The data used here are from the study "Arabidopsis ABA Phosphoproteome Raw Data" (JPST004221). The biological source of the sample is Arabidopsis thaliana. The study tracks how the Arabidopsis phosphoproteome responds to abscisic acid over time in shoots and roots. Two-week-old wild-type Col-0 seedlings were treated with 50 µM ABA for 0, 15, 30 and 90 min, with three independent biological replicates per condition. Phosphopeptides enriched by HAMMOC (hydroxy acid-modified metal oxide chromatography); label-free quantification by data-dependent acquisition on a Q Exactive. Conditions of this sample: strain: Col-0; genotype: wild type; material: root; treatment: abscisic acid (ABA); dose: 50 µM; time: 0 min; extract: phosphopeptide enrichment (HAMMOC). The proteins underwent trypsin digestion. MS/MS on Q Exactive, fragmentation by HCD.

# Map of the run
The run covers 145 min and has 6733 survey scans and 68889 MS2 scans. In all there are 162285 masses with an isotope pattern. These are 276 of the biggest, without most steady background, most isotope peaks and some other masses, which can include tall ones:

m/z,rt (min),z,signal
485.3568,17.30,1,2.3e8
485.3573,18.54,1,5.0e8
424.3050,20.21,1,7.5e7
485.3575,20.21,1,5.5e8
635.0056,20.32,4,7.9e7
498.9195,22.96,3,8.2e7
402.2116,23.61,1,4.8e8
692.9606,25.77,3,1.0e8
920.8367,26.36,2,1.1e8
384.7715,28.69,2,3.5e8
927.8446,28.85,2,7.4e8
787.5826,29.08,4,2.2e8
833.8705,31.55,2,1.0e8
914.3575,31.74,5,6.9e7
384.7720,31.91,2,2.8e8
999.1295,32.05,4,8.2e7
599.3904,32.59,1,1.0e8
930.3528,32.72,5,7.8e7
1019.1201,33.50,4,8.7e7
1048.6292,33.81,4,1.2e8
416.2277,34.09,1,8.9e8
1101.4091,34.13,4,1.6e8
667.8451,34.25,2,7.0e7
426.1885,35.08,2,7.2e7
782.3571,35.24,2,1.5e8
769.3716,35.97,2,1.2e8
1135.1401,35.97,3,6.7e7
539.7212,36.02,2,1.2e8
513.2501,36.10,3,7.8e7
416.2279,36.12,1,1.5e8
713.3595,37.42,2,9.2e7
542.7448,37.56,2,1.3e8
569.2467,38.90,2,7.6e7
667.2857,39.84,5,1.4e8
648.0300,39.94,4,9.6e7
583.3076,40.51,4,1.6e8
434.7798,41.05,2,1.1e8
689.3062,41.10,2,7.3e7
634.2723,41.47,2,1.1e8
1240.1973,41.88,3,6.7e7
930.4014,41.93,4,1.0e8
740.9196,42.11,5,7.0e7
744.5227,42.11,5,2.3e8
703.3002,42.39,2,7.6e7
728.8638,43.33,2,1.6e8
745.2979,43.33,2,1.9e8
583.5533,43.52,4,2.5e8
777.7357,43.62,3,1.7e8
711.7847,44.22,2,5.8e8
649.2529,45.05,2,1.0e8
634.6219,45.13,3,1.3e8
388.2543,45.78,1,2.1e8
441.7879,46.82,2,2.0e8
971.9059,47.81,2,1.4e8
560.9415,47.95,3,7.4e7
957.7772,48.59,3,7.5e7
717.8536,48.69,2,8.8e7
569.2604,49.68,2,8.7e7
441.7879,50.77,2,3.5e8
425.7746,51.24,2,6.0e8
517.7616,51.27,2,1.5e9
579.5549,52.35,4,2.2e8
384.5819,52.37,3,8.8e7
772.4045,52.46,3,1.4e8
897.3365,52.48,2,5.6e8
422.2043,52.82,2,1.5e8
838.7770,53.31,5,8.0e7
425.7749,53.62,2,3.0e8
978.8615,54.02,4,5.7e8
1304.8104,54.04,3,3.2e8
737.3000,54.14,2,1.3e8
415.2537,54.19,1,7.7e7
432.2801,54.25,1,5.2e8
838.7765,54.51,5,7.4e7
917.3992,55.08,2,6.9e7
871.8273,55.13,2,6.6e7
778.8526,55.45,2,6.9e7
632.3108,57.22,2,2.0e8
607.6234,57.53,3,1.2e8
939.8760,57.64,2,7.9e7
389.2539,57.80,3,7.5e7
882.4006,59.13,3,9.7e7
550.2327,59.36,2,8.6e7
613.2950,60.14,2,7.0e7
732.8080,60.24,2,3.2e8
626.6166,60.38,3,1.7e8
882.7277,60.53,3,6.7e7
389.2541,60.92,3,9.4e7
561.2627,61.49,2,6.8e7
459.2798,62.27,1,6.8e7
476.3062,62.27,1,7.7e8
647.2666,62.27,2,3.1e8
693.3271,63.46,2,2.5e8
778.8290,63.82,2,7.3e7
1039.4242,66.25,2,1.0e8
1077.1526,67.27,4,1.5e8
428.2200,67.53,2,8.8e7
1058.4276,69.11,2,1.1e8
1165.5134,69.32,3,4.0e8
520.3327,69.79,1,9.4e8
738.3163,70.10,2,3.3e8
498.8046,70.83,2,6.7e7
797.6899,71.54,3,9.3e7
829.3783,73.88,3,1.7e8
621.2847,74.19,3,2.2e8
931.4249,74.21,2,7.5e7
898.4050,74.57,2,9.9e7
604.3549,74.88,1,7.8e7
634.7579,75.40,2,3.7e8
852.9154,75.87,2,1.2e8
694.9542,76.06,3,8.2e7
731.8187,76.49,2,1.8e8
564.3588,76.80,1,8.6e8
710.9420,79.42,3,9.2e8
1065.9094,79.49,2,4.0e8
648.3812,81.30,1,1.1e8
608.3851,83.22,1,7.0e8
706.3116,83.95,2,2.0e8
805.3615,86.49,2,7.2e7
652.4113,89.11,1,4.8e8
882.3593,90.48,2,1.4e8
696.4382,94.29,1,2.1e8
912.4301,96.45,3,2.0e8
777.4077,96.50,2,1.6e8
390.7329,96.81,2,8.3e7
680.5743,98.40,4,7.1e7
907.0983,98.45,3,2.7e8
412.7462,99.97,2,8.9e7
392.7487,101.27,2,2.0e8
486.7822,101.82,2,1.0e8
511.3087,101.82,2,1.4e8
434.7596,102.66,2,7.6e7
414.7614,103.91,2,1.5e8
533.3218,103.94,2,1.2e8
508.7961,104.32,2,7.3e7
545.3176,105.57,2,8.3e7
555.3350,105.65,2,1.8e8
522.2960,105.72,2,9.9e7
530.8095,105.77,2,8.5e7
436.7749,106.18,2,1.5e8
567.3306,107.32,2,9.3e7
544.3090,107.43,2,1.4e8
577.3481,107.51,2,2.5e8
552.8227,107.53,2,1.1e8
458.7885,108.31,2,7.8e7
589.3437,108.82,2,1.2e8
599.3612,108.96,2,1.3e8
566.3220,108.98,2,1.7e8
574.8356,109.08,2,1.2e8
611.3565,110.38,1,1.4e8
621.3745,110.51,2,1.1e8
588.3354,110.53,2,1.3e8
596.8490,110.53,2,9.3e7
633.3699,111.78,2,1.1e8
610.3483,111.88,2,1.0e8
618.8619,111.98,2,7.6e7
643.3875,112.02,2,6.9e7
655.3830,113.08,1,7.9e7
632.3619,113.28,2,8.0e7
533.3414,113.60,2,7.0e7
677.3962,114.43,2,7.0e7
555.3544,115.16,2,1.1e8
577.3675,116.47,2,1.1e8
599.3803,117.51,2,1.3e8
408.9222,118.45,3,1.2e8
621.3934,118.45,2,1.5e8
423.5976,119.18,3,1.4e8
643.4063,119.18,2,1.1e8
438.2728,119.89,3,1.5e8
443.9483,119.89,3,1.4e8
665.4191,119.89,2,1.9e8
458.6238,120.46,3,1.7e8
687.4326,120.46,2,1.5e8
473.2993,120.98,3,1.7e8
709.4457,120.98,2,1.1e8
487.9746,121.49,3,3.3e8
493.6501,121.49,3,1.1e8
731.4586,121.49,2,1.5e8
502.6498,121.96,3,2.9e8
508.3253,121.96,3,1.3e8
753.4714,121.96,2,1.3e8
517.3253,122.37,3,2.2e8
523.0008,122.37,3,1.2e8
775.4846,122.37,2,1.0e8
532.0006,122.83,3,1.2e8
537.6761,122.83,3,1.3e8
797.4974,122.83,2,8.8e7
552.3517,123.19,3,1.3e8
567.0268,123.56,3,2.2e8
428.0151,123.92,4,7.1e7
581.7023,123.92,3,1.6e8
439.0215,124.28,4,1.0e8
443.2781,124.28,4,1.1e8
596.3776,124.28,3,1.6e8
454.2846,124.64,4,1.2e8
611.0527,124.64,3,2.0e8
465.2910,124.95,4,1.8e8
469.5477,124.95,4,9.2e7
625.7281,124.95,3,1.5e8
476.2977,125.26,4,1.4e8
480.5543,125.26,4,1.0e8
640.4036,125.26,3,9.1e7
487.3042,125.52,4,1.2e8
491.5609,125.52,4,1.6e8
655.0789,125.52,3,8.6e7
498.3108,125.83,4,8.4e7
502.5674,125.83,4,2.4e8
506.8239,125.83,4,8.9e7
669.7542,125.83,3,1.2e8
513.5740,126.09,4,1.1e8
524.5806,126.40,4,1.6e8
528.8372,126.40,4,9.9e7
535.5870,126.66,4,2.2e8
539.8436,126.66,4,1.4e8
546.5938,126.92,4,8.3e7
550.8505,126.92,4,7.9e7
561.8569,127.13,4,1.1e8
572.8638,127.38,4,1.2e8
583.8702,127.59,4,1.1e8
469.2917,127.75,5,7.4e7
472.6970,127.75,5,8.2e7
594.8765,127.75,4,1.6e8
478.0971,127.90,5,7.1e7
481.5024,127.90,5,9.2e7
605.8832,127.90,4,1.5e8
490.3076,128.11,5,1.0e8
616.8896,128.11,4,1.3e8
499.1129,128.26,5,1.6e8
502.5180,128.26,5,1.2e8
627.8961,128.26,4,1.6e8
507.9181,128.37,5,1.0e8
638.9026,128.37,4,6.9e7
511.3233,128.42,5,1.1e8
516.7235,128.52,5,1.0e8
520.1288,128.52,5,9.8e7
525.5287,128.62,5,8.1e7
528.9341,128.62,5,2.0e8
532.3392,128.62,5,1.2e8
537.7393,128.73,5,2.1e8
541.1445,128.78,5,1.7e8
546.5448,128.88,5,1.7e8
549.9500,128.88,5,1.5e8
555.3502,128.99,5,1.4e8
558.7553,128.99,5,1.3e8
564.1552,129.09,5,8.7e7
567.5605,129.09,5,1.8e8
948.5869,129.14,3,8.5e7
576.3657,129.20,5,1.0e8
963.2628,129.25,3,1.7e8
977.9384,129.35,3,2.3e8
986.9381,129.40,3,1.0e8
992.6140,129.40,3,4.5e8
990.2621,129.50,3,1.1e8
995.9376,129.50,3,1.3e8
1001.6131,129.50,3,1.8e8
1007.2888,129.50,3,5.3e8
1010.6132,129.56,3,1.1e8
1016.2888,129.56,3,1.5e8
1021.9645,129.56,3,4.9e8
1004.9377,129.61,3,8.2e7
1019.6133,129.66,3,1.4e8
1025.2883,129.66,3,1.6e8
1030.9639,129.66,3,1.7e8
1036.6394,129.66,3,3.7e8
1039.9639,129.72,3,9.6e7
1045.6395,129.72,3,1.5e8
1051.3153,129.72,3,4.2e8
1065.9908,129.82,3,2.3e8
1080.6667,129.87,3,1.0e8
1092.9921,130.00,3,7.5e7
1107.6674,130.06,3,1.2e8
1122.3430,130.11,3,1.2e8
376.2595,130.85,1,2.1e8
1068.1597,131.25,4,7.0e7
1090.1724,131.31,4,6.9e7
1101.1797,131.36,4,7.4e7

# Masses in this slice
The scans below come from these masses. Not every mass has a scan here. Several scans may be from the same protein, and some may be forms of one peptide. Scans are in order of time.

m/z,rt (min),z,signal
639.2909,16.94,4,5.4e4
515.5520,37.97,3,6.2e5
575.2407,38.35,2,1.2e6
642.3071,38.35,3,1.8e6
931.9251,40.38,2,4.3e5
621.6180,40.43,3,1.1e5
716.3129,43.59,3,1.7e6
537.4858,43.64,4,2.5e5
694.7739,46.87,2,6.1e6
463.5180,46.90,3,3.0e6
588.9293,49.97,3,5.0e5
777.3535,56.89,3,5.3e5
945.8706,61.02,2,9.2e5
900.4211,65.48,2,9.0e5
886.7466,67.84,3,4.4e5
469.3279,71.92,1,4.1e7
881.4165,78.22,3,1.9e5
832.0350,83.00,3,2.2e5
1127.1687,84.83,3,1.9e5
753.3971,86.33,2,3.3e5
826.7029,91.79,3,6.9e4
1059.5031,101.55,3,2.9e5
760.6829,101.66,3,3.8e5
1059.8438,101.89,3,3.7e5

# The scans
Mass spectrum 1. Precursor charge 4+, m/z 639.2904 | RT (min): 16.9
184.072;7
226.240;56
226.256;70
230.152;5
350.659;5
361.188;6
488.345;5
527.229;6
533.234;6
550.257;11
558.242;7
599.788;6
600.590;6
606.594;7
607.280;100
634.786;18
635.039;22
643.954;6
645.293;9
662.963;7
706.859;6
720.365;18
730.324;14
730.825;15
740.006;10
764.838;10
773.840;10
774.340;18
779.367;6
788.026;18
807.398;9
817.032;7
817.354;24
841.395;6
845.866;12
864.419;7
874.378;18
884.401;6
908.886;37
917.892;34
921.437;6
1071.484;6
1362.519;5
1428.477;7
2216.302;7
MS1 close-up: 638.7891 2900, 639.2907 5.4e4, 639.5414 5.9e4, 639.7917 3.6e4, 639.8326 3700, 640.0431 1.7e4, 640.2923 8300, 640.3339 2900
Leading candidate: S(ph)VLLINSGSGSYGRYFTATSS(ph)AR, probability 0.25; else S(ph)VLLINSGSGSYGRYFTATS(ph)SAR, probability 0.20; else S(ph)VLLINSGSGSYGRY(ph)FTATSSAR, probability 0.20; else S(ph)VLLINSGSGSY(ph)GRYFTATSSAR, probability 0.10
The peaks do not settle the modification site.
Source protein: Transmembrane Fragile-X-F-associated protein (PPRT1, A0A1P8AX05), if the peptide is right
Explained peaks (top candidate): y12^2 = 730.324; y13^2 = 773.840; y15^2 = 845.866; y16^2 = 874.378; y17^2 = 917.892; b6 = 720.365; b7 = 807.398; b8 = 864.419; b20^2 = 1071.484; y9-H2O^2 = 533.234; y13-H2O^2 = 764.838; y17-H2O^2 = 908.886; prec-H2O^4 = 634.786; prec-NH3^4 = 635.039; y12^2+i = 730.825; y13^2+i = 774.340

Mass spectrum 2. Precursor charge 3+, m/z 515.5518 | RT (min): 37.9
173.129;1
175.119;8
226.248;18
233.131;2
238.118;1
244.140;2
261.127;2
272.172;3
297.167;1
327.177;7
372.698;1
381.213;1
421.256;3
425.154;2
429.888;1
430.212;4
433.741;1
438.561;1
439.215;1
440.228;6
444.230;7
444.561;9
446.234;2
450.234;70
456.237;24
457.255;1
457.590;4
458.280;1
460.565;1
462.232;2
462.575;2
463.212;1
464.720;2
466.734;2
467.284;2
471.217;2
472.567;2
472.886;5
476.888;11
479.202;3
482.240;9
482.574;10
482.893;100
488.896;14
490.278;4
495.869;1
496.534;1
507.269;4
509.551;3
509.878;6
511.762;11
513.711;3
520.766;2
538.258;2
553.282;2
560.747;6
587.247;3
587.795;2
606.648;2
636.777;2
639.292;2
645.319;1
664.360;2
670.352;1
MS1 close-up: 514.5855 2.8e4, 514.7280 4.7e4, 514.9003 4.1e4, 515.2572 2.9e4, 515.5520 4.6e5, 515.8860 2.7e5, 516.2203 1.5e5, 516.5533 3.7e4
Leading candidate: RST(ph)FRNDS(ph)FVR, probability 0.80; else RS(ph)TFRNDS(ph)FVR, probability 0.05
The peaks do not settle the modification site.
Source protein: Glucose-6-phosphate 1-dehydrogenase 6, cytoplasmic (G6PD6, Q9FJI5)
Explained peaks (top candidate): y1 = 175.119; y3 = 421.256; y8^2 = 560.747; b2 = 244.140; b3 = 425.154; b7^2 = 479.202; y4-H3PO4 = 490.278; y8-H3PO4^2 = 511.762; b3-H3PO4 = 327.177; b6-H3PO4^2 = 372.698; b7-H3PO4^2 = 430.212; b8-H3PO4^2 = 513.711; b9-H3PO4^2 = 587.247; b10-H3PO4^2 = 636.777; prec-H3PO4^3 = 482.893; prec-H2O^3 = 509.551; prec-NH3^3 = 509.878

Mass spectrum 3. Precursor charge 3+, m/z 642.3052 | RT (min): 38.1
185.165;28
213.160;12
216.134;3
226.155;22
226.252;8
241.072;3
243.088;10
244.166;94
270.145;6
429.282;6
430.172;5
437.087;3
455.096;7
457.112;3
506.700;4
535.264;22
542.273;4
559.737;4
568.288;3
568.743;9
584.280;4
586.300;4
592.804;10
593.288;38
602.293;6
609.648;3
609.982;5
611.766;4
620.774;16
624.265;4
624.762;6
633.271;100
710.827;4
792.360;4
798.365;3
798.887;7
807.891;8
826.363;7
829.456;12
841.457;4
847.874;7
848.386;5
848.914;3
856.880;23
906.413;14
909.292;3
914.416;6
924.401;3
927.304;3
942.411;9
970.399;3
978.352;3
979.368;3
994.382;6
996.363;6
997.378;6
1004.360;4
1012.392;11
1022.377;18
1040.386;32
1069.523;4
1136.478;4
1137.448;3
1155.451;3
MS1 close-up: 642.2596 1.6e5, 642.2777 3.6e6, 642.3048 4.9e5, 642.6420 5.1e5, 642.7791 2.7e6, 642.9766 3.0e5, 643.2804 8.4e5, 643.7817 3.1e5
Leading candidate: IVEYHIQESETS(ph)PGKK, probability 0.75; else IVEYHIQESET(ph)SPGKK, probability 0.10
The peaks do not settle the modification site.
Source protein: Nuclear transport factor 2 (NTF2) family protein (MUK11.15, Q9FMC7)
Explained peaks (top candidate): y4 = 429.282; y7 = 826.363; y12^2 = 710.827; y13^2 = 792.360; y14^2 = 856.880; y15^2 = 906.413; b2 = 213.160; y14-H3PO4^2 = 807.891; y14-H2O^2 = 847.874; a2 = 185.165; prec-H3PO4^3 = 609.648; prec-H3PO4^3+i = 609.982

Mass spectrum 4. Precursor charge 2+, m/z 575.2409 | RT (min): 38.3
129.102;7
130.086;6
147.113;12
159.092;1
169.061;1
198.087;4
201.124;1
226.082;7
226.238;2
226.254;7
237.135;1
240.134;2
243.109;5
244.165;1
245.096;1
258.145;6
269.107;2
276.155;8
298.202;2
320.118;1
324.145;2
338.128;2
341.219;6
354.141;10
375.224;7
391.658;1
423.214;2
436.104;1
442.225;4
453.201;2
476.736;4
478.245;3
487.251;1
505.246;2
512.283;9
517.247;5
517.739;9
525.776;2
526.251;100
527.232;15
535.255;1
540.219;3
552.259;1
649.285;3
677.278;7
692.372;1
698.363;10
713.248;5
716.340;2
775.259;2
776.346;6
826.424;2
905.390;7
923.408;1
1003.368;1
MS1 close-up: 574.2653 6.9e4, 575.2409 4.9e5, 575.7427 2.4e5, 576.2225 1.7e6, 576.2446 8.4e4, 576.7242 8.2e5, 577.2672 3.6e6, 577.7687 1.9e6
Leading candidate: (ac)-GS(ph)GQWHVEK, probability 0.99
Source protein: Glucose-6-phosphate 1-dehydrogenase 6, cytoplasmic (G6PD6, Q9FJI5)
Explained peaks: y1 = 147.113; y2 = 276.155; y3 = 375.224; y4 = 512.283; y5 = 698.363; y6 = 826.424; y7^2 = 442.225; b6 = 775.259; b8 = 1003.368; y1-H2O = 129.102; y1-NH3 = 130.086; y2-H2O = 258.145; y8-H3PO4^2 = 476.736; b2-H3PO4 = 169.061; b3-H3PO4 = 226.082; b4-H3PO4 = 354.141; b5-H3PO4 = 540.219; b6-H3PO4 = 677.278; b7-H3PO4 = 776.346; b8-H3PO4 = 905.390; b8-H3PO4^2 = 453.201; prec-H3PO4^2 = 526.251; internal HV = 237.135; internal WH = 324.145; internal WHV = 423.214; internal WHVE = 552.259; W immonium = 159.092

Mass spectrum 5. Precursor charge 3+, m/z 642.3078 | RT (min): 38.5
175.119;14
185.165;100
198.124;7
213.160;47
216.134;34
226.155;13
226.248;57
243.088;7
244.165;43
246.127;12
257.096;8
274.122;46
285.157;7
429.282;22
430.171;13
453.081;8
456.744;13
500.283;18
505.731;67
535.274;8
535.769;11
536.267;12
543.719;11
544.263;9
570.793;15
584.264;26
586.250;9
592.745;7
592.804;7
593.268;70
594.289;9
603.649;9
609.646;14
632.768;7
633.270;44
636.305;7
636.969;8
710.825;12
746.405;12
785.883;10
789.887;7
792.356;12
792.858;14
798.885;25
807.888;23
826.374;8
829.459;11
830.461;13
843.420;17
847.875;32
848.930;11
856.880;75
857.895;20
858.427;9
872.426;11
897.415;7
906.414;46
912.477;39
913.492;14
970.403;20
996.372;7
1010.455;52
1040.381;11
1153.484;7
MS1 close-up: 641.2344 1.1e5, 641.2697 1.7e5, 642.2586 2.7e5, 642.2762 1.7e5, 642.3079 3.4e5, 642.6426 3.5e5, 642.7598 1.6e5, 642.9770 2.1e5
Leading candidate: IVEYHIQESETS(ph)PGKK, probability 0.45; else IVEYHIQES(ph)ETSPGKK, probability 0.40
The peaks do not settle the modification site.
Source protein: Nuclear transport factor 2 (NTF2) family protein (MUK11.15, Q9FMC7)
Explained peaks (top candidate): y4 = 429.282; y7 = 826.374; y12^2 = 710.825; y13^2 = 792.356; y14^2 = 856.880; y15^2 = 906.414; b2 = 213.160; y10-NH3 = 1153.484; y14-H3PO4^2 = 807.888; y14-H2O^2 = 847.875; y15-H2O^2 = 897.415; a2 = 185.165; prec-H3PO4^3 = 609.646; prec-H2O^3 = 636.305; internal EYH = 430.171; y13^2+i = 792.858

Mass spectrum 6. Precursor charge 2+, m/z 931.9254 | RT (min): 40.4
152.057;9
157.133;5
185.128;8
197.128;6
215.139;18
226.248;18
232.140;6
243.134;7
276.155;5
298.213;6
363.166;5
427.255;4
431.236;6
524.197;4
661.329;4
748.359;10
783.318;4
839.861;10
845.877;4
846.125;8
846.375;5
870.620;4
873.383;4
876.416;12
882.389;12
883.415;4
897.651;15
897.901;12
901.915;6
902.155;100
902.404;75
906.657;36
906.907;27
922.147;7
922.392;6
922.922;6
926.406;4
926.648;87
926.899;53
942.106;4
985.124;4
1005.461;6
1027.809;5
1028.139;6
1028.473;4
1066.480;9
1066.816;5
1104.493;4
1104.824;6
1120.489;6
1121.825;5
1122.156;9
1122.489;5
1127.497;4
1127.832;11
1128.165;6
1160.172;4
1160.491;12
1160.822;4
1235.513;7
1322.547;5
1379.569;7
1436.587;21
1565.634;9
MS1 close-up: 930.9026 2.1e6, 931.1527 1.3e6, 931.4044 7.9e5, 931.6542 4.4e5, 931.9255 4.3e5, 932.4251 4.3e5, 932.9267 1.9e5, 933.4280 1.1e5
Leading candidate: ALLEGGSDDEGASTEAQGR, probability 0.99
Source protein: Protein ILITYHIA (ILA, F4I893)
Explained peaks: y2 = 232.140; y4 = 431.236; y6 = 661.329; y7 = 748.359; y9 = 876.416; y10 = 1005.461; y11 = 1120.489; y12 = 1235.513; y13 = 1322.547; y14 = 1379.569; y15 = 1436.587; y16 = 1565.634; y16^2 = 783.318; y17^2 = 839.861; b2 = 185.128; b3 = 298.213; b4 = 427.255; a2 = 157.133; prec-H2O^2 = 922.922

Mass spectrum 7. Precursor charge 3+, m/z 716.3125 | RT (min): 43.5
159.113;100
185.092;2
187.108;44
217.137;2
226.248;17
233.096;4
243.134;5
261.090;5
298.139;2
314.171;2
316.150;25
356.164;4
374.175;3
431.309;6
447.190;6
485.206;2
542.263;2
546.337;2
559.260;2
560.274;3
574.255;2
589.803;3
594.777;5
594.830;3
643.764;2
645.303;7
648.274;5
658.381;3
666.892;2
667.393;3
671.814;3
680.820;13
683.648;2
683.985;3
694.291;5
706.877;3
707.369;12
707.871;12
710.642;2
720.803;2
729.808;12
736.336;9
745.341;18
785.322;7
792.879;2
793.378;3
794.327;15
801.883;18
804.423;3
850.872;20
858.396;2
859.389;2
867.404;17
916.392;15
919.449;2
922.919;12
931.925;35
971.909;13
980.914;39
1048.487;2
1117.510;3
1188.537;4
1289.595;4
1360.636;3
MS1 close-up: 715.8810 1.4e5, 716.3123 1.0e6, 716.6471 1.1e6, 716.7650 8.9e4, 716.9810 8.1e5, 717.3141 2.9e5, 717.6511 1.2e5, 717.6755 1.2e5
Leading candidate: SVEMLEATAS(ph)EDEEDRKK, probability 0.99
Source protein: Protein PLASTID MOVEMENT IMPAIRED 1-RELATED 1 (PMIR1, F4K5K6)
Explained peaks: y3 = 431.309; y4 = 546.337; y6 = 804.423; y7 = 919.449; y8 = 1048.487; y10^2 = 643.764; y11^2 = 694.291; y12^2 = 729.808; y13^2 = 794.327; y14^2 = 850.872; y15^2 = 916.392; y16^2 = 980.914; b2 = 187.108; b3 = 316.150; b4 = 447.190; b5 = 560.274; y9-H3PO4 = 1117.510; y9-H3PO4^2 = 559.260; y10-H3PO4^2 = 594.777; y11-H3PO4 = 1289.595; y11-H3PO4^2 = 645.303; y12-H3PO4 = 1360.636; y12-H3PO4^2 = 680.820; y12-H2O^2 = 720.803; y13-H3PO4^2 = 745.341; y13-H2O^2 = 785.322; y14-H3PO4^2 = 801.883; y15-H3PO4^2 = 867.404; y16-H3PO4^2 = 931.925; y16-H2O^2 = 971.909; b3-H2O = 298.139; b5-H2O = 542.263; a2 = 159.113; prec-H3PO4^3 = 683.648; prec-NH3^3 = 710.642; internal EM-CO = 233.096; internal LE = 243.134; internal EM = 261.090; internal LEA = 314.171; internal EML-H2O = 356.164; internal EML = 374.175; prec-H3PO4^3+i = 683.985

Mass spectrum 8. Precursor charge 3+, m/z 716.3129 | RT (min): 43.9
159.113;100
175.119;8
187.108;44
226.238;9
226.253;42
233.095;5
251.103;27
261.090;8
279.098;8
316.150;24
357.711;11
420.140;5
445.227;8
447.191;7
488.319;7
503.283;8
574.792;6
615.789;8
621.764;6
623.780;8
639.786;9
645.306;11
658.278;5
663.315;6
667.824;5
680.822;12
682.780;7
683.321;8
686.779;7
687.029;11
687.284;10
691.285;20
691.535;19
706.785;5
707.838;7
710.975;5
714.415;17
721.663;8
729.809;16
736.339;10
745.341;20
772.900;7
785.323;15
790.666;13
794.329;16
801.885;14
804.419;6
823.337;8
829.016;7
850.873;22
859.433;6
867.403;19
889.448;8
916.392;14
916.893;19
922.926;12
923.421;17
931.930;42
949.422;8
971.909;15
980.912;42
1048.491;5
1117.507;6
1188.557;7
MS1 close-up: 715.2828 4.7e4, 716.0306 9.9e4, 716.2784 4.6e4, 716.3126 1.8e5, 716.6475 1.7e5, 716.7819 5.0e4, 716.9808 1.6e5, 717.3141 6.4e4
The same precursor as scan 7 and at about the same time. The peaks in common include scan 7's b4, y6, y8, y12^2, y13^2, y14^2, y15^2 and y16^2.
Leading candidate: SVEMLEATAS(ph)EDEEDRKK, probability 0.90; else SVEMLEAT(ph)ASEDEEDRKK, probability 0.10
The peaks do not settle the modification site.
Source protein: Protein PLASTID MOVEMENT IMPAIRED 1-RELATED 1 (PMIR1, F4K5K6)
Explained peaks (top candidate): y6 = 804.419; y8 = 1048.491; y12^2 = 729.809; y13^2 = 794.329; y14^2 = 850.873; y15^2 = 916.392; y16^2 = 980.912; b2 = 187.108; b3 = 316.150; b4 = 447.191; y9-H3PO4 = 1117.507; y10-H3PO4 = 1188.557; y11-H3PO4^2 = 645.306; y12-H3PO4^2 = 680.822; y13-H3PO4^2 = 745.341; y13-H2O^2 = 785.323; y14-H3PO4^2 = 801.885; y15-H3PO4^2 = 867.403; y16-H3PO4^2 = 931.930; y16-H2O^2 = 971.909; a2 = 159.113; internal EM-CO = 233.095; internal EM = 261.090; y15^2+i = 916.893

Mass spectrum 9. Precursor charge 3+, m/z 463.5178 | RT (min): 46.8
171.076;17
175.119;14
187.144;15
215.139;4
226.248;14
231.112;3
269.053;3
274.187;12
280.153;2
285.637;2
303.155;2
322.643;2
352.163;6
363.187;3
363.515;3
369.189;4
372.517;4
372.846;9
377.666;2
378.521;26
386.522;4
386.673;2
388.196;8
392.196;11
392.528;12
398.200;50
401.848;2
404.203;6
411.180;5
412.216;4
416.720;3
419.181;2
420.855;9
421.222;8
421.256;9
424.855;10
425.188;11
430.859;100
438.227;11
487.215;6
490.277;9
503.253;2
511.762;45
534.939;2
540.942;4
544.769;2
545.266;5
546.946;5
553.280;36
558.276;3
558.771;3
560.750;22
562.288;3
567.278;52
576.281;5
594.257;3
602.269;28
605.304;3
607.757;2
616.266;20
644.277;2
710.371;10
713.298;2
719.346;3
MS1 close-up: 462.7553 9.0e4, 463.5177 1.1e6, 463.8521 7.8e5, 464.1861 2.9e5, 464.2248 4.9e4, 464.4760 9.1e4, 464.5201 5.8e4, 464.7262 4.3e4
Leading candidate: ST(ph)FRNDS(ph)FVR, probability 0.85; else S(ph)TFRNDS(ph)FVR, probability 0.10
The peaks do not settle the modification site.
Source protein: Glucose-6-phosphate 1-dehydrogenase 6, cytoplasmic (G6PD6, Q9FJI5)
Explained peaks (top candidate): y1 = 175.119; y2 = 274.187; y3 = 421.256; y7^2 = 487.215; y8^2 = 560.750; b2 = 269.053; y4-H3PO4 = 490.277; y5-H3PO4 = 605.304; y5-H3PO4^2 = 303.155; y6-H3PO4 = 719.346; y7-H3PO4^2 = 438.227; y8-H3PO4^2 = 511.762; y9-H3PO4^2 = 602.269; b2-H3PO4 = 171.076; b6-H3PO4^2 = 352.163; prec-H3PO4^3 = 430.859

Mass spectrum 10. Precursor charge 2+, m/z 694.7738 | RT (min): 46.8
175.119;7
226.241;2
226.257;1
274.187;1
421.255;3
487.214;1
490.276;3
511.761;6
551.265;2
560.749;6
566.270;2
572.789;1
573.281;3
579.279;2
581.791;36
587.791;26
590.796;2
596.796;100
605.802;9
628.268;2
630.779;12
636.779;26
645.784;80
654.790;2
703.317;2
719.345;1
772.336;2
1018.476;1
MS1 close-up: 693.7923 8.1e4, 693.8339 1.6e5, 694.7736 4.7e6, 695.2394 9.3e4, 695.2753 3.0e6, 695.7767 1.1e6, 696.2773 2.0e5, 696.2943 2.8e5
Same neutral mass as scan 9, at another charge and at about the same time. A modification may sit on another residue here, which would move the fragments between the two sites. Recurring here: that scan's y1, y2, y3, y7^2 and y8^2.
Leading candidate: S(ph)TFRNDS(ph)FVR, probability 0.50; else ST(ph)FRNDS(ph)FVR, probability 0.45
The peaks do not settle the modification site.
Source protein: Glucose-6-phosphate 1-dehydrogenase 6, cytoplasmic (G6PD6, Q9FJI5)
Explained peaks (top candidate): y1 = 175.119; y2 = 274.187; y3 = 421.255; y7^2 = 487.214; y8^2 = 560.749; y4-H3PO4 = 490.276; y6-H3PO4 = 719.345; y8-H3PO4^2 = 511.761; b6-H3PO4 = 703.317; prec-H3PO4^2 = 645.784

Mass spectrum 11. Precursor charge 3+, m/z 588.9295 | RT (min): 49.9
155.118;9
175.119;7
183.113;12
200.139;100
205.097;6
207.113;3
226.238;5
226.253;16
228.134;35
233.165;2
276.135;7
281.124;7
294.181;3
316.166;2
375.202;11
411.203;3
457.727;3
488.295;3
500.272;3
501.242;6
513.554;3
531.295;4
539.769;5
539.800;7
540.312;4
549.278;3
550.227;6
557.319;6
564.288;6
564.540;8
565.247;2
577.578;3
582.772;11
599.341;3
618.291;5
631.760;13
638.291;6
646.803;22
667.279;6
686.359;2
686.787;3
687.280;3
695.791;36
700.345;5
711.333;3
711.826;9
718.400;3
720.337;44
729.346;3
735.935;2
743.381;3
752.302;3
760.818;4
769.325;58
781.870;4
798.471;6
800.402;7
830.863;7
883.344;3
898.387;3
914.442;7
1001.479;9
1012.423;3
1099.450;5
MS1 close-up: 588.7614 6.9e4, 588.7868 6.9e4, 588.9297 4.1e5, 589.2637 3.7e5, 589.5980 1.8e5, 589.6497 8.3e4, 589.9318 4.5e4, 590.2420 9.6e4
Leading candidate: NLFGAYSNGGES(ph)ANKR, probability 0.99
Source protein: Nuclear pore complex protein NUP155 (NUP155, F4HXV6)
Explained peaks: y1 = 175.119; y4 = 488.295; y8 = 898.387; y9 = 1012.423; y10 = 1099.450; y10^2 = 550.227; y11^2 = 631.760; y12^2 = 667.279; y13^2 = 695.791; y14^2 = 769.325; b2 = 228.134; b3 = 375.202; y5-H3PO4 = 557.319; y6-H3PO4 = 686.359; y7-H3PO4 = 743.381; y8-H3PO4 = 800.402; y9-H3PO4 = 914.442; y9-H3PO4^2 = 457.727; y10-H3PO4 = 1001.479; y10-H3PO4^2 = 501.242; y11-H3PO4^2 = 582.772; y12-H3PO4^2 = 618.291; y13-H3PO4^2 = 646.803; y13-H2O^2 = 686.787; y13-NH3^2 = 687.280; y14-H3PO4^2 = 720.337; y14-NH3^2 = 760.818; a2 = 200.139; internal FG = 205.097; internal FGA = 276.135

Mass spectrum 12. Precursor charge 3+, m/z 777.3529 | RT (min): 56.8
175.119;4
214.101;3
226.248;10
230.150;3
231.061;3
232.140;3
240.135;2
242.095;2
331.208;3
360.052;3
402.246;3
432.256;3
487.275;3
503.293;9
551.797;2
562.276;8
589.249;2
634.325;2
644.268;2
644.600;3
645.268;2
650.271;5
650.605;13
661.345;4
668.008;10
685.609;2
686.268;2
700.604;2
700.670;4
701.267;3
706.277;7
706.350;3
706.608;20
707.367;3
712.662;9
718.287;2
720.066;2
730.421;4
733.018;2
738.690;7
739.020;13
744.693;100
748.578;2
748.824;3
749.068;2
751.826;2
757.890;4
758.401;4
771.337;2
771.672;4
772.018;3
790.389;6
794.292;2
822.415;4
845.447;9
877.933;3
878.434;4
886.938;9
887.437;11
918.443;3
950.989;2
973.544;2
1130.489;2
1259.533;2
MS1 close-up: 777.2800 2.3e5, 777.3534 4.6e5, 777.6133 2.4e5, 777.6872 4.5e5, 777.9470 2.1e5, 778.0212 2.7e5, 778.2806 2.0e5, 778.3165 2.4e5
Leading candidate: DDTKEETLS(ph)EEKDNIATGVR, probability 0.85; else DDTKEET(ph)LSEEKDNIATGVR, probability 0.15
The peaks do not settle the modification site.
Source protein: At2g44430 (At2g44430, O64877)
Explained peaks (top candidate): y1 = 175.119; y3 = 331.208; y4 = 432.256; y5 = 503.293; y7 = 730.421; y8 = 845.447; y9 = 973.544; y9^2 = 487.275; y10^2 = 551.797; y18^3 = 700.670; b2 = 231.061; b5 = 589.249; b6 = 718.287; y13-H3PO4^2 = 707.367; y14-H3PO4^2 = 757.890; y15-H3PO4^2 = 822.415; y16-H3PO4^2 = 886.938; y17-H3PO4^2 = 950.989; b6-NH3 = 701.267; b10-H3PO4 = 1130.489; b11-H3PO4 = 1259.533; b13-H3PO4^2 = 751.826; prec-H3PO4^3 = 744.693; prec-NH3^3 = 771.672; internal TK = 230.150; y16-H3PO4^2+i = 887.437

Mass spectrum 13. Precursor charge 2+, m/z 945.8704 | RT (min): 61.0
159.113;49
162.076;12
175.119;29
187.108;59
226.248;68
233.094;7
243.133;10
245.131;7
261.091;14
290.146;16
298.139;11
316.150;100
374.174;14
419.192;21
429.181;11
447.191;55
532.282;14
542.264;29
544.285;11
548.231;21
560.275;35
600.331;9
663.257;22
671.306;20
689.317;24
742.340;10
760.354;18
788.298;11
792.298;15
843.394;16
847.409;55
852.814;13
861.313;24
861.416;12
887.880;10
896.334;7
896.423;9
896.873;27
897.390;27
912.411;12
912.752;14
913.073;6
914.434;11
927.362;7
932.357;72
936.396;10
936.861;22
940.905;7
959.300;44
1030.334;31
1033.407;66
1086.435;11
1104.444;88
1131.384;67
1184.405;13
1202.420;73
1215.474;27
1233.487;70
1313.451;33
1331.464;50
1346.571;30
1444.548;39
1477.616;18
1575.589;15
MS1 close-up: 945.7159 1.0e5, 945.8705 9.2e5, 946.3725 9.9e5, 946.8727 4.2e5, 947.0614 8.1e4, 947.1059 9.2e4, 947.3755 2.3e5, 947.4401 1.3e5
Against scan 7, this peptide measures about 256.19 Da lighter. Recurring here: scan 7's b2, b3, b4 and b5. Shifted by that mass: scan 7's y3 to 175.119 (y1 here), y4 to 290.146 (y2 here), y6 to 548.231 (y4 here), y7 to 663.257 (y5 here), y8 to 792.298 (y6 here).
Leading candidate: SVEMLEATAS(ph)EDEEDR, probability 0.99
Source protein: Protein PLASTID MOVEMENT IMPAIRED 1-RELATED 1 (PMIR1, F4K5K6)
Explained peaks: y1 = 175.119; y2 = 290.146; y3 = 419.192; y4 = 548.231; y5 = 663.257; y6 = 792.298; y7 = 959.300; y8 = 1030.334; y9 = 1131.384; y10 = 1202.420; y11 = 1331.464; y12 = 1444.548; y13 = 1575.589; y13^2 = 788.298; y14^2 = 852.814; b2 = 187.108; b3 = 316.150; b4 = 447.191; b5 = 560.275; b6 = 689.317; b7 = 760.354; y8-H3PO4 = 932.357; y9-H3PO4 = 1033.407; y10-H3PO4 = 1104.444; y10-H2O = 1184.405; y11-H3PO4 = 1233.487; y11-H2O = 1313.451; y12-H3PO4 = 1346.571; y13-H3PO4 = 1477.616; b3-H2O = 298.139; b4-H2O = 429.181; b5-H2O = 542.264; b6-H2O = 671.306; b7-H2O = 742.340; b8-H2O = 843.394; b9-H2O = 914.434; a2 = 159.113; a5 = 532.282; prec-H3PO4^2 = 896.873; prec-H2O^2 = 936.861; internal EM-CO = 233.094; internal LE = 243.133; internal ML = 245.131; internal EM = 261.091; internal EML = 374.174

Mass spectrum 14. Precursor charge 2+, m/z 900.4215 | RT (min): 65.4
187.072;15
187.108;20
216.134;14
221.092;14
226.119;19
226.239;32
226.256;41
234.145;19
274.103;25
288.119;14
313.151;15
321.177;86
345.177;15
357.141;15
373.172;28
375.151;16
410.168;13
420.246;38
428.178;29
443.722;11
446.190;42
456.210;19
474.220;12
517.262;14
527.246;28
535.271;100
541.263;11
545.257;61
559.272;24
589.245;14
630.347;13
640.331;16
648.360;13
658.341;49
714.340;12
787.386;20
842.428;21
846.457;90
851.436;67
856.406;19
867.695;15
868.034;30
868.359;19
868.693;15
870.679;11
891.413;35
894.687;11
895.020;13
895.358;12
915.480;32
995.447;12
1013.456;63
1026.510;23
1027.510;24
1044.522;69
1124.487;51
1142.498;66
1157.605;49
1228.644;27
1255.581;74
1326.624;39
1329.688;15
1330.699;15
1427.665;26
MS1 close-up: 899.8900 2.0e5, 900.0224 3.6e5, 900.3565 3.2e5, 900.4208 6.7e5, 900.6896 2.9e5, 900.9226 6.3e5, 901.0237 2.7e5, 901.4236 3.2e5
Leading candidate: VSGETAIES(ph)PTIDVSSK, probability 0.98
Source protein: UDP-D-apiose/UDP-D-xylose synthase 2 (AXS2, Q9SGE0)
Explained peaks: y2 = 234.145; y3 = 321.177; y4 = 420.246; y5 = 535.271; y6 = 648.360; y8 = 846.457; y9 = 1013.456; y10 = 1142.498; y11 = 1255.581; y12 = 1326.624; y13 = 1427.665; y13^2 = 714.340; b2 = 187.108; b4 = 373.172; b5 = 474.220; b6 = 545.257; b7 = 658.341; b8 = 787.386; y5-H2O = 517.262; y6-H2O = 630.347; y9-H3PO4 = 915.480; y9-H2O = 995.447; y10-H3PO4 = 1044.522; y10-H2O = 1124.487; y11-H3PO4 = 1157.605; y12-H3PO4 = 1228.644; y13-H3PO4 = 1329.688; b3-H2O = 226.119; b5-H2O = 456.210; b6-H2O = 527.246; b7-H2O = 640.331; b9-H3PO4 = 856.406; a3 = 216.134; a4 = 345.177; prec-H3PO4^2 = 851.436; prec-H2O^2 = 891.413; internal GE = 187.072; internal SGE = 274.103; internal GET = 288.119; internal SGET = 375.151; y13-H3PO4+i = 1330.699

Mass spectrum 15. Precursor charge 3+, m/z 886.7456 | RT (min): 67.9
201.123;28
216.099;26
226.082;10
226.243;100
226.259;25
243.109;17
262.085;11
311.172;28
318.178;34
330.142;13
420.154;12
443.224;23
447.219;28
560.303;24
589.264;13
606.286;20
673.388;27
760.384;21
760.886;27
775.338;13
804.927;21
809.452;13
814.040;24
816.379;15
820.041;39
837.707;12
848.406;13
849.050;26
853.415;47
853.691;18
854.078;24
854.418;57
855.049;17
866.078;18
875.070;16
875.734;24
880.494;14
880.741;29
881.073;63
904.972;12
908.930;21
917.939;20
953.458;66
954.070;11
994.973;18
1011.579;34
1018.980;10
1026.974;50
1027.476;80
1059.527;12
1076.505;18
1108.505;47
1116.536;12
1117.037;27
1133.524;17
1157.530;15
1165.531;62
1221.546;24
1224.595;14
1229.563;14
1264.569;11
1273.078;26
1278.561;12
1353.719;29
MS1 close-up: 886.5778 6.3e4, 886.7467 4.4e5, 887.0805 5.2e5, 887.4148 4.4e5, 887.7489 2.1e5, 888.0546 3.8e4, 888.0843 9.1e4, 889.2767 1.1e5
Leading candidate: ISQNYM(ox)AEGEGQRS(ph)PQLLLEGNK, probability 0.99
Source protein: Telomere repeat-binding factor 3 (TRB3, Q9M2X3)
Explained peaks: y3 = 318.178; y4 = 447.219; y5 = 560.303; y6 = 673.388; y9 = 1011.579; y13^2 = 760.384; y15^2 = 853.415; y16^2 = 917.939; y17^2 = 953.458; y18^2 = 1026.974; y19^2 = 1108.505; y20^2 = 1165.531; y21^2 = 1229.563; y21^3 = 820.041; y22^2 = 1273.078; y22^3 = 849.050; b2 = 201.123; b4 = 443.224; b5 = 606.286; y16-H2O^2 = 908.930; y18-CH4SO^2 = 994.973; y19-H3PO4^2 = 1059.527; y19-CH4SO^2 = 1076.505; y20-H3PO4^2 = 1116.536; y20-CH4SO^2 = 1133.524; y22-NH3^2 = 1264.569; b3-H2O = 311.172; b5-NH3 = 589.264; b14-H3PO4^2 = 775.338; prec-H3PO4^3 = 854.078; prec-H2O^3 = 880.741; prec-NH3^3 = 881.073; internal SQ = 216.099; internal QN = 243.109; internal SQN = 330.142; y13^2+i = 760.886; prec-H3PO4^3+i = 854.418; y18^2+i = 1027.476; y20-H3PO4^2+i = 1117.037

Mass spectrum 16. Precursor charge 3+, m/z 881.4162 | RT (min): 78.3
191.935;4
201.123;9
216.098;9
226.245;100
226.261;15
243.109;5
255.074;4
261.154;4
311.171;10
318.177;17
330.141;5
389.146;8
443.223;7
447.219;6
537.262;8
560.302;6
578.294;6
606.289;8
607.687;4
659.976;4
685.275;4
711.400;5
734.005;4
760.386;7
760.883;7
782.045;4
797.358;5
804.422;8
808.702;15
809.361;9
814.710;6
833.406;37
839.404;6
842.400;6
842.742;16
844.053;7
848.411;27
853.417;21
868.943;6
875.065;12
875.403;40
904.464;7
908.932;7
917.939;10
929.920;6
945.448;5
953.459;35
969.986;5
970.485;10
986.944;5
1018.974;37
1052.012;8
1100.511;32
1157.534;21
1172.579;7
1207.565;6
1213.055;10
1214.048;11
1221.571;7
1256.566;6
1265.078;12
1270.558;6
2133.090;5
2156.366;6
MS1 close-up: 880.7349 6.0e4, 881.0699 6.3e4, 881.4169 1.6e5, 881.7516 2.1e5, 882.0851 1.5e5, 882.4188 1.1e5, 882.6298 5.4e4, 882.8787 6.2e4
Against scan 15, the neutral mass is about 15.99 Da lighter. Recurring here: that scan's b5, y3, y4, y5, y13^2, y15^2, y16^2 and y17^2. Moved by the same mass, divided by the ion's charge: scan 15's y18^2 to 1018.974, y19^2 to 1100.511, y20^2 to 1157.534, y21^2 to 1221.571, y21^3 to 814.710.
Leading candidate: ISQNYMAEGEGQRS(ph)PQLLLEGNK, probability 0.99
Source protein: Telomere repeat-binding factor 3 (TRB3, Q9M2X3)
Explained peaks: y2 = 261.154; y3 = 318.177; y4 = 447.219; y5 = 560.302; y13^2 = 760.386; y15^2 = 853.417; y16^2 = 917.939; y17^2 = 953.459; y18^2 = 1018.974; y19^2 = 1100.511; y20^2 = 1157.534; y21^2 = 1221.571; y21^3 = 814.710; y22^2 = 1265.078; b2 = 201.123; b4 = 443.223; b5 = 606.289; y13-H3PO4^2 = 711.400; y15-H3PO4^2 = 804.422; y16-H3PO4^2 = 868.943; y16-H2O^2 = 908.932; y17-H3PO4^2 = 904.464; y18-H3PO4^2 = 969.986; y21-H3PO4^2 = 1172.579; y21-NH3^2 = 1213.055; y22-NH3^2 = 1256.566; b3-H2O = 311.171; a5 = 578.294; prec-H2O^3 = 875.403; internal SQ = 216.098; internal QN = 243.109; internal SQN = 330.141; internal MAEG = 389.146; y13^2+i = 760.883; y18-H3PO4^2+i = 970.485

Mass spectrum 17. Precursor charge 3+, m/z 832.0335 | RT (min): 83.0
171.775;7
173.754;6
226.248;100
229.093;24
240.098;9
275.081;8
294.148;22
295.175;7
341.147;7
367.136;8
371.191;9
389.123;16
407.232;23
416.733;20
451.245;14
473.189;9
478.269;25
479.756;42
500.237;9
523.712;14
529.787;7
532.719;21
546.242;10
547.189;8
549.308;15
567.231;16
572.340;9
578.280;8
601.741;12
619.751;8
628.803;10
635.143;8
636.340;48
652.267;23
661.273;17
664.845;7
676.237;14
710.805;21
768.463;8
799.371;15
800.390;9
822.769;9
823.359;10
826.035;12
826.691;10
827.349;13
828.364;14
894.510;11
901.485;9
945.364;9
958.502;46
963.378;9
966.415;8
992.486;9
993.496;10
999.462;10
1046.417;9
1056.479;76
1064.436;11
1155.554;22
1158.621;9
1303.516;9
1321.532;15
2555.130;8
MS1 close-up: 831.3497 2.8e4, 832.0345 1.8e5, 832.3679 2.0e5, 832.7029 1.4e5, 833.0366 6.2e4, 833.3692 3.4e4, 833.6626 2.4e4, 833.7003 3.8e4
Leading candidate: NNC(cam)SAESSLTSSTVGS(ph)PVSAALM(ox)K, probability 0.99
Source protein: Protein PHR1-LIKE 3 (PHL3, Q8LAJ7)
Explained peaks: y2 = 294.148; y3 = 407.232; y4 = 478.269; y5 = 549.308; y6 = 636.340; y8^2 = 416.733; y9 = 999.462; y9^2 = 500.237; y10 = 1056.479; y11 = 1155.554; y11^2 = 578.280; y12^2 = 628.803; b2 = 229.093; b3 = 389.123; b5 = 547.189; b6 = 676.237; b9 = 963.378; b10 = 1064.436; y6-CH4SO = 572.340; y8-CH4SO = 768.463; y9-H3PO4 = 901.485; y9-H3PO4^2 = 451.245; y10-H3PO4 = 958.502; y10-CH4SO = 992.486; y10-H3PO4^2 = 479.756; y12-H3PO4 = 1158.621; b9-H2O = 945.364; b10-H2O = 1046.417; b13-H2O = 1321.532; prec-H3PO4^3 = 799.371; prec-H2O^3 = 826.035; internal NC(cam) = 275.081; y10-CH4SO+i = 993.496

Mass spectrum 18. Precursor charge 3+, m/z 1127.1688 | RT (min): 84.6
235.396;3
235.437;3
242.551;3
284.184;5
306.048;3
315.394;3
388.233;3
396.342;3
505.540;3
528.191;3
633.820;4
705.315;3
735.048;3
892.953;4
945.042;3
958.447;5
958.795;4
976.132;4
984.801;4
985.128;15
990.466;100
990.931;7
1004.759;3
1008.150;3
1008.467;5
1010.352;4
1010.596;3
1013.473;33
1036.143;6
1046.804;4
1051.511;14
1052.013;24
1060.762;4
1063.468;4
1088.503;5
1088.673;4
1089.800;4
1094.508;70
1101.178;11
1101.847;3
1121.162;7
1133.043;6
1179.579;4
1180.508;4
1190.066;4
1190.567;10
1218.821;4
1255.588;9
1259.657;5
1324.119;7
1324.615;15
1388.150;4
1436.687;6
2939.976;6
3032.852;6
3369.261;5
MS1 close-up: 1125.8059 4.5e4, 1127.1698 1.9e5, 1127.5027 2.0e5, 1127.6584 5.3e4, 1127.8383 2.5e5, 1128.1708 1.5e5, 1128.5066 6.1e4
Leading candidate: WGS(ph)PPQHMNYPGYTGVSSSSSSTERPFTVR, probability 0.90
Source protein: Protein MEI2-like 2 (ML2, Q9SJG8)
Explained peaks: y6^2 = 388.233; y11^2 = 633.820; y17^2 = 892.953; y20^2 = 1051.511; y21^2 = 1133.043; y22^2 = 1190.066; y23^2 = 1255.588; y24^2 = 1324.119; y25^2 = 1388.150; y26^2 = 1436.687; y27^3 = 990.466; b10-H3PO4 = 1180.508; prec-H3PO4^3 = 1094.508; prec-H2O^3 = 1121.162; internal PPQHMN = 705.315; y20^2+i = 1052.013; y22^2+i = 1190.567; y24^2+i = 1324.615

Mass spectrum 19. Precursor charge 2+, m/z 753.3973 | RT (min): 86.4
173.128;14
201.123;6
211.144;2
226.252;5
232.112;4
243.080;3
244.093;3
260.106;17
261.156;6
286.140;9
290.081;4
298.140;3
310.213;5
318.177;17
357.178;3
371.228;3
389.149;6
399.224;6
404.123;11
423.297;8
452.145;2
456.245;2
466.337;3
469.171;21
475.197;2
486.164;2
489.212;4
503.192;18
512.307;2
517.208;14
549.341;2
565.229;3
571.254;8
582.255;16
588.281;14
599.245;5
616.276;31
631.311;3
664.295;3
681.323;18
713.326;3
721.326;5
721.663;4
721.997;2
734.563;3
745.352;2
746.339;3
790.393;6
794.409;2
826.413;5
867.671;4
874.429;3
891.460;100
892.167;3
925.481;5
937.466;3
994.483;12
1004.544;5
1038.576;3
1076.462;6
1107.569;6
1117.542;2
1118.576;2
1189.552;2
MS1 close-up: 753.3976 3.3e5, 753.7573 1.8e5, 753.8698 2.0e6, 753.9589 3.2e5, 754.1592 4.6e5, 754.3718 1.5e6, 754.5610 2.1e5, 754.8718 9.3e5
Leading candidate: AVDIIGFGTGAEVEK, probability 0.90
Source protein: Leucine aminopeptidase 1 (LAP1, P30184)
Explained peaks: y8 = 790.393; y9 = 937.466; y10 = 994.483; y11 = 1107.569; b3 = 286.140; b4 = 399.224; b5 = 512.307; a4 = 371.228

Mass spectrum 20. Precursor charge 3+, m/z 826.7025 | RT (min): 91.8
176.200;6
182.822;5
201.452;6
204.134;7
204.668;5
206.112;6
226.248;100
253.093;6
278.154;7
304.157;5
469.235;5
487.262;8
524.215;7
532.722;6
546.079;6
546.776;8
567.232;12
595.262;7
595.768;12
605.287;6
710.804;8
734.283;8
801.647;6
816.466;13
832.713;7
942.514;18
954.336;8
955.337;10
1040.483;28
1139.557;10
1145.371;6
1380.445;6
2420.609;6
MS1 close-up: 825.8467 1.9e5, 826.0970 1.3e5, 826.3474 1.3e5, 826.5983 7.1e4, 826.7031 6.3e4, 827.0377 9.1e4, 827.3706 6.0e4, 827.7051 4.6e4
Compared with scan 17, the neutral mass is about 15.99 Da lighter. Moved by the same mass: scan 17's y2 to 278.154, y10 to 1040.483, y11 to 1139.557.
Leading candidate: NNC(cam)SAESSLTSSTVGS(ph)PVSAALMK, probability 0.60
Source protein: Protein PHR1-LIKE 3 (PHL3, Q8LAJ7), if the peptide is right
Explained peaks: y2 = 278.154; y8 = 816.466; y10 = 1040.483; y11 = 1139.557; y10-H3PO4 = 942.514

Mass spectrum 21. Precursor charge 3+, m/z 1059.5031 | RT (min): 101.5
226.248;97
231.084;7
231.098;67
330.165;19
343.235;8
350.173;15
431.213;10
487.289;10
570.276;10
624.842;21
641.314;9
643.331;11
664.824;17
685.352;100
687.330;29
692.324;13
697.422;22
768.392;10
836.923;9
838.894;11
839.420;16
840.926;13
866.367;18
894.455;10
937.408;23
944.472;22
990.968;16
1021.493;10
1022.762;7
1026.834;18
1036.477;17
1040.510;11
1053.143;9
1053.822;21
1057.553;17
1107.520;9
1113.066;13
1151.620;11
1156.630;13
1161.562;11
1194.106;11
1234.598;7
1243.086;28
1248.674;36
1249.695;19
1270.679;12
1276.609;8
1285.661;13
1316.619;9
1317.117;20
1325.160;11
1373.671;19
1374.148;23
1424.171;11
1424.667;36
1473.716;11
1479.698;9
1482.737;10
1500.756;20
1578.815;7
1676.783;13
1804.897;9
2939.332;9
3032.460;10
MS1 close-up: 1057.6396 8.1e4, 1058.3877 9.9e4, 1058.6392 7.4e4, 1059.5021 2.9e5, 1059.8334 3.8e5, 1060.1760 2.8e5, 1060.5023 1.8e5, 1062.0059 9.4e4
Leading candidate: TEVTNFYNQVGSHVANS(ph)PPGNWPIGSPVK, probability 0.70; else TEVTNFYNQVGS(ph)HVANSPPGNWPIGSPVK, probability 0.15
The peaks do not settle the modification site.
Source protein: Protein MEI2-like 2 (ML2, Q9SJG8)
Explained peaks (top candidate): y3 = 343.235; y5 = 487.289; y7 = 697.422; y11 = 1151.620; y12 = 1248.674; y12^2 = 624.842; y19^2 = 990.968; y20^2 = 1040.510; y22^2 = 1161.562; y23^2 = 1243.086; y24^2 = 1316.619; y26^2 = 1424.171; y27^2 = 1473.716; b2 = 231.098; b3 = 330.165; b4 = 431.213; b6 = 692.324; y23-H3PO4^2 = 1194.106; prec-H3PO4^3 = 1026.834; prec-NH3^3 = 1053.822; y24^2+i = 1317.117; y26^2+i = 1424.667

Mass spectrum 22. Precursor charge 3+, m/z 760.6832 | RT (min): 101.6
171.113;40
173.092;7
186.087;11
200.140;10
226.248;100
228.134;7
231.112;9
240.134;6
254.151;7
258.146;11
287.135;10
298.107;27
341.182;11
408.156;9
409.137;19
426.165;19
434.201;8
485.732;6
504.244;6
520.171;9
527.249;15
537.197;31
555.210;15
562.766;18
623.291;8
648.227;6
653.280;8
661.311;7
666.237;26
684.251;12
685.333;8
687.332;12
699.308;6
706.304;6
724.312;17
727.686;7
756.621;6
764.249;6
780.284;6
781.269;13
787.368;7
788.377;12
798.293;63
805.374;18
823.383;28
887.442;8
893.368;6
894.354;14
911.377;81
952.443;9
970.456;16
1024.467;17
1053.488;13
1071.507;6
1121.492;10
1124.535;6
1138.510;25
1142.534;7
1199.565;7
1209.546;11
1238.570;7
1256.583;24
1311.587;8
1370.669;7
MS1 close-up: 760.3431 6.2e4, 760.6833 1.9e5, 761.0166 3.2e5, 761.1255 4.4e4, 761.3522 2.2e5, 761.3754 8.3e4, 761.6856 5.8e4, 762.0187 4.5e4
Leading candidate: VASTYSDVFTANILNEEQC(triox)K, probability 0.90
Source protein: Leucine aminopeptidase 1 (LAP1, P30184)
Explained peaks: y2 = 298.107; y3 = 426.165; y4 = 555.210; y5 = 684.251; y6 = 798.293; y7 = 911.377; y8 = 1024.467; y9 = 1138.510; y10 = 1209.546; b2 = 171.113; b3 = 258.146; b7 = 724.312; b8 = 823.383; b9 = 970.456; b10 = 1071.507; b11 = 1142.534; b12 = 1256.583; y3-H2O = 408.156; y3-NH3 = 409.137; y4-H2O = 537.197; y5-H2O = 666.237; y6-H2O = 780.284; y6-NH3 = 781.269; y7-H2O = 893.368; y7-NH3 = 894.354; y9-NH3 = 1121.492; b3-H2O = 240.134; b4-H2O = 341.182; b5-H2O = 504.244; b7-H2O = 706.304; b8-H2O = 805.374; b9-H2O = 952.443; b10-H2O = 1053.488; b11-H2O = 1124.535; b12-H2O = 1238.570; internal TA = 173.092; internal AN = 186.087; internal NI-CO = 200.140; internal NI = 228.134; internal TAN = 287.135; internal FTAN = 434.201

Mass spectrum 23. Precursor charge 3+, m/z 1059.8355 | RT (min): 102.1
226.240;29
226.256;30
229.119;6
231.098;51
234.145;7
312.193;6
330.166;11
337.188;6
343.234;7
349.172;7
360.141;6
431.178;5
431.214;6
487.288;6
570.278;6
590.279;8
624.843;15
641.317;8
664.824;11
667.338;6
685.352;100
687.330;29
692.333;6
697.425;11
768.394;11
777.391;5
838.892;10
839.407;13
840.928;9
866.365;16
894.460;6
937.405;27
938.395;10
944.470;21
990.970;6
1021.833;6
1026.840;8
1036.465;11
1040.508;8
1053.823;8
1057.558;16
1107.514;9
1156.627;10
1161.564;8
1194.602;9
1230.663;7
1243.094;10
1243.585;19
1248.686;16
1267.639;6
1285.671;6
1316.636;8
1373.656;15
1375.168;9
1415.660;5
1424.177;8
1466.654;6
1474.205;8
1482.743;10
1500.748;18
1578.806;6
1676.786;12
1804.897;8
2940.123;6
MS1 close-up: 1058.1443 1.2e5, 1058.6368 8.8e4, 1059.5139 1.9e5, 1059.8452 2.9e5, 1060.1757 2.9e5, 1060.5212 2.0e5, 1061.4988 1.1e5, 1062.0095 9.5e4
Leading candidate: TEVTNFYNQVGSHVANS(ph)PPGNWPIGSPVK selected as M+1, probability 0.75; else TEVTNFYNQVGS(ph)HVANSPPGNWPIGSPVK selected as M+1, probability 0.10
The peaks do not settle the modification site.
Source protein: Protein MEI2-like 2 (ML2, Q9SJG8)
Explained peaks (top candidate): y3 = 343.234; y5 = 487.288; y7 = 697.425; y12 = 1248.686; y12^2 = 624.843; y13 = 1415.660; y19^2 = 990.970; y20^2 = 1040.508; y22^2 = 1161.564; y23^2 = 1243.094; y24^2 = 1316.636; y25^2 = 1373.656; y26^2 = 1424.177; b2 = 231.098; b3 = 330.166; b4 = 431.214; b6 = 692.333; y12-H2O = 1230.663; y24-H3PO4^2 = 1267.639; y26-H3PO4^2 = 1375.168; prec-H3PO4^3 = 1026.840; prec-NH3^3 = 1053.823; y23^2+i = 1243.585

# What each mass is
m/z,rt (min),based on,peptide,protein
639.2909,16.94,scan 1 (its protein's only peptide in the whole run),S(ph)VLLINSGSGSYGRYFTATSS(ph)AR (only a guess),"PPRT1, if the peptide is right (rests on one peptide)"
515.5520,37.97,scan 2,RST(ph)FRNDS(ph)FVR (site uncertain),G6PD6
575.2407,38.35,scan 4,(ac)-GS(ph)GQWHVEK,G6PD6
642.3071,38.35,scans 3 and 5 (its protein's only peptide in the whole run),IVEYHIQESETS(ph)PGKK (site uncertain),MUK11.15 (rests on one peptide)
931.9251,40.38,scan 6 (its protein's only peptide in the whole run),ALLEGGSDDEGASTEAQGR,ILA (rests on one peptide)
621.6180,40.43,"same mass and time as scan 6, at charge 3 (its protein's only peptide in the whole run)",ALLEGGSDDEGASTEAQGR,ILA (rests on one peptide)
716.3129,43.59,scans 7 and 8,SVEMLEATAS(ph)EDEEDRKK,PMIR1
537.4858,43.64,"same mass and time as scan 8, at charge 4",SVEMLEATAS(ph)EDEEDRKK (site uncertain),PMIR1
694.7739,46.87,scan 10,S(ph)TFRNDS(ph)FVR (site uncertain),G6PD6
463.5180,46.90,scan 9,ST(ph)FRNDS(ph)FVR (site uncertain),G6PD6
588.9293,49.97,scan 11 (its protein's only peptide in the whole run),NLFGAYSNGGES(ph)ANKR,NUP155 (rests on one peptide)
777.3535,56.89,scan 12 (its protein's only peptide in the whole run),DDTKEETLS(ph)EEKDNIATGVR (site uncertain),At2g44430 (O64877) (rests on one peptide)
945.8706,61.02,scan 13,SVEMLEATAS(ph)EDEEDR,PMIR1
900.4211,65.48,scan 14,VSGETAIES(ph)PTIDVSSK,AXS2
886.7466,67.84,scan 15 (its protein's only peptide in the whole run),ISQNYM(ox)AEGEGQRS(ph)PQLLLEGNK,TRB3 (rests on one peptide)
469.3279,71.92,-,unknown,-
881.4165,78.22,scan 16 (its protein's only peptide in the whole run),ISQNYMAEGEGQRS(ph)PQLLLEGNK,TRB3 (rests on one peptide)
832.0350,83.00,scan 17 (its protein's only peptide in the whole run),NNC(cam)SAESSLTSSTVGS(ph)PVSAALM(ox)K,PHL3 (rests on one peptide)
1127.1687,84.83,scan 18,WGS(ph)PPQHMNYPGYTGVSSSSSSTERPFTVR,ML2
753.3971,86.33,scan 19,AVDIIGFGTGAEVEK,LAP1
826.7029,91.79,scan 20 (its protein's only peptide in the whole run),NNC(cam)SAESSLTSSTVGS(ph)PVSAALMK (uncertain),"PHL3, if the peptide is right (rests on one peptide)"
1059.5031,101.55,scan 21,TEVTNFYNQVGSHVANS(ph)PPGNWPIGSPVK (site uncertain),ML2
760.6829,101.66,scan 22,VASTYSDVFTANILNEEQC(triox)K,LAP1
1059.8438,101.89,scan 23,TEVTNFYNQVGSHVANS(ph)PPGNWPIGSPVK selected as M+1 (site uncertain),ML2

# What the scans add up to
- Scans 2, 4, 9 and 10: 3 peptides of Glucose-6-phosphate 1-dehydrogenase 6, cytoplasmic (G6PD6, Q9FJI5). These scans cover residues 2-21 of its 515 residues.
- Scans 7, 8 and 13: 2 peptides of Protein PLASTID MOVEMENT IMPAIRED 1-RELATED 1 (PMIR1, F4K5K6). These scans cover residues 510-527 of its 1164 residues.
- Scans 18, 21 and 23: 2 peptides of Protein MEI2-like 2 (ML2, Q9SJG8). These scans cover residues 374-402 and 509-538 of its 843 residues.
- Scans 19 and 22: 2 peptides of Leucine aminopeptidase 1 (LAP1, P30184). These scans cover residues 176-190 and 228-247 of its 520 residues.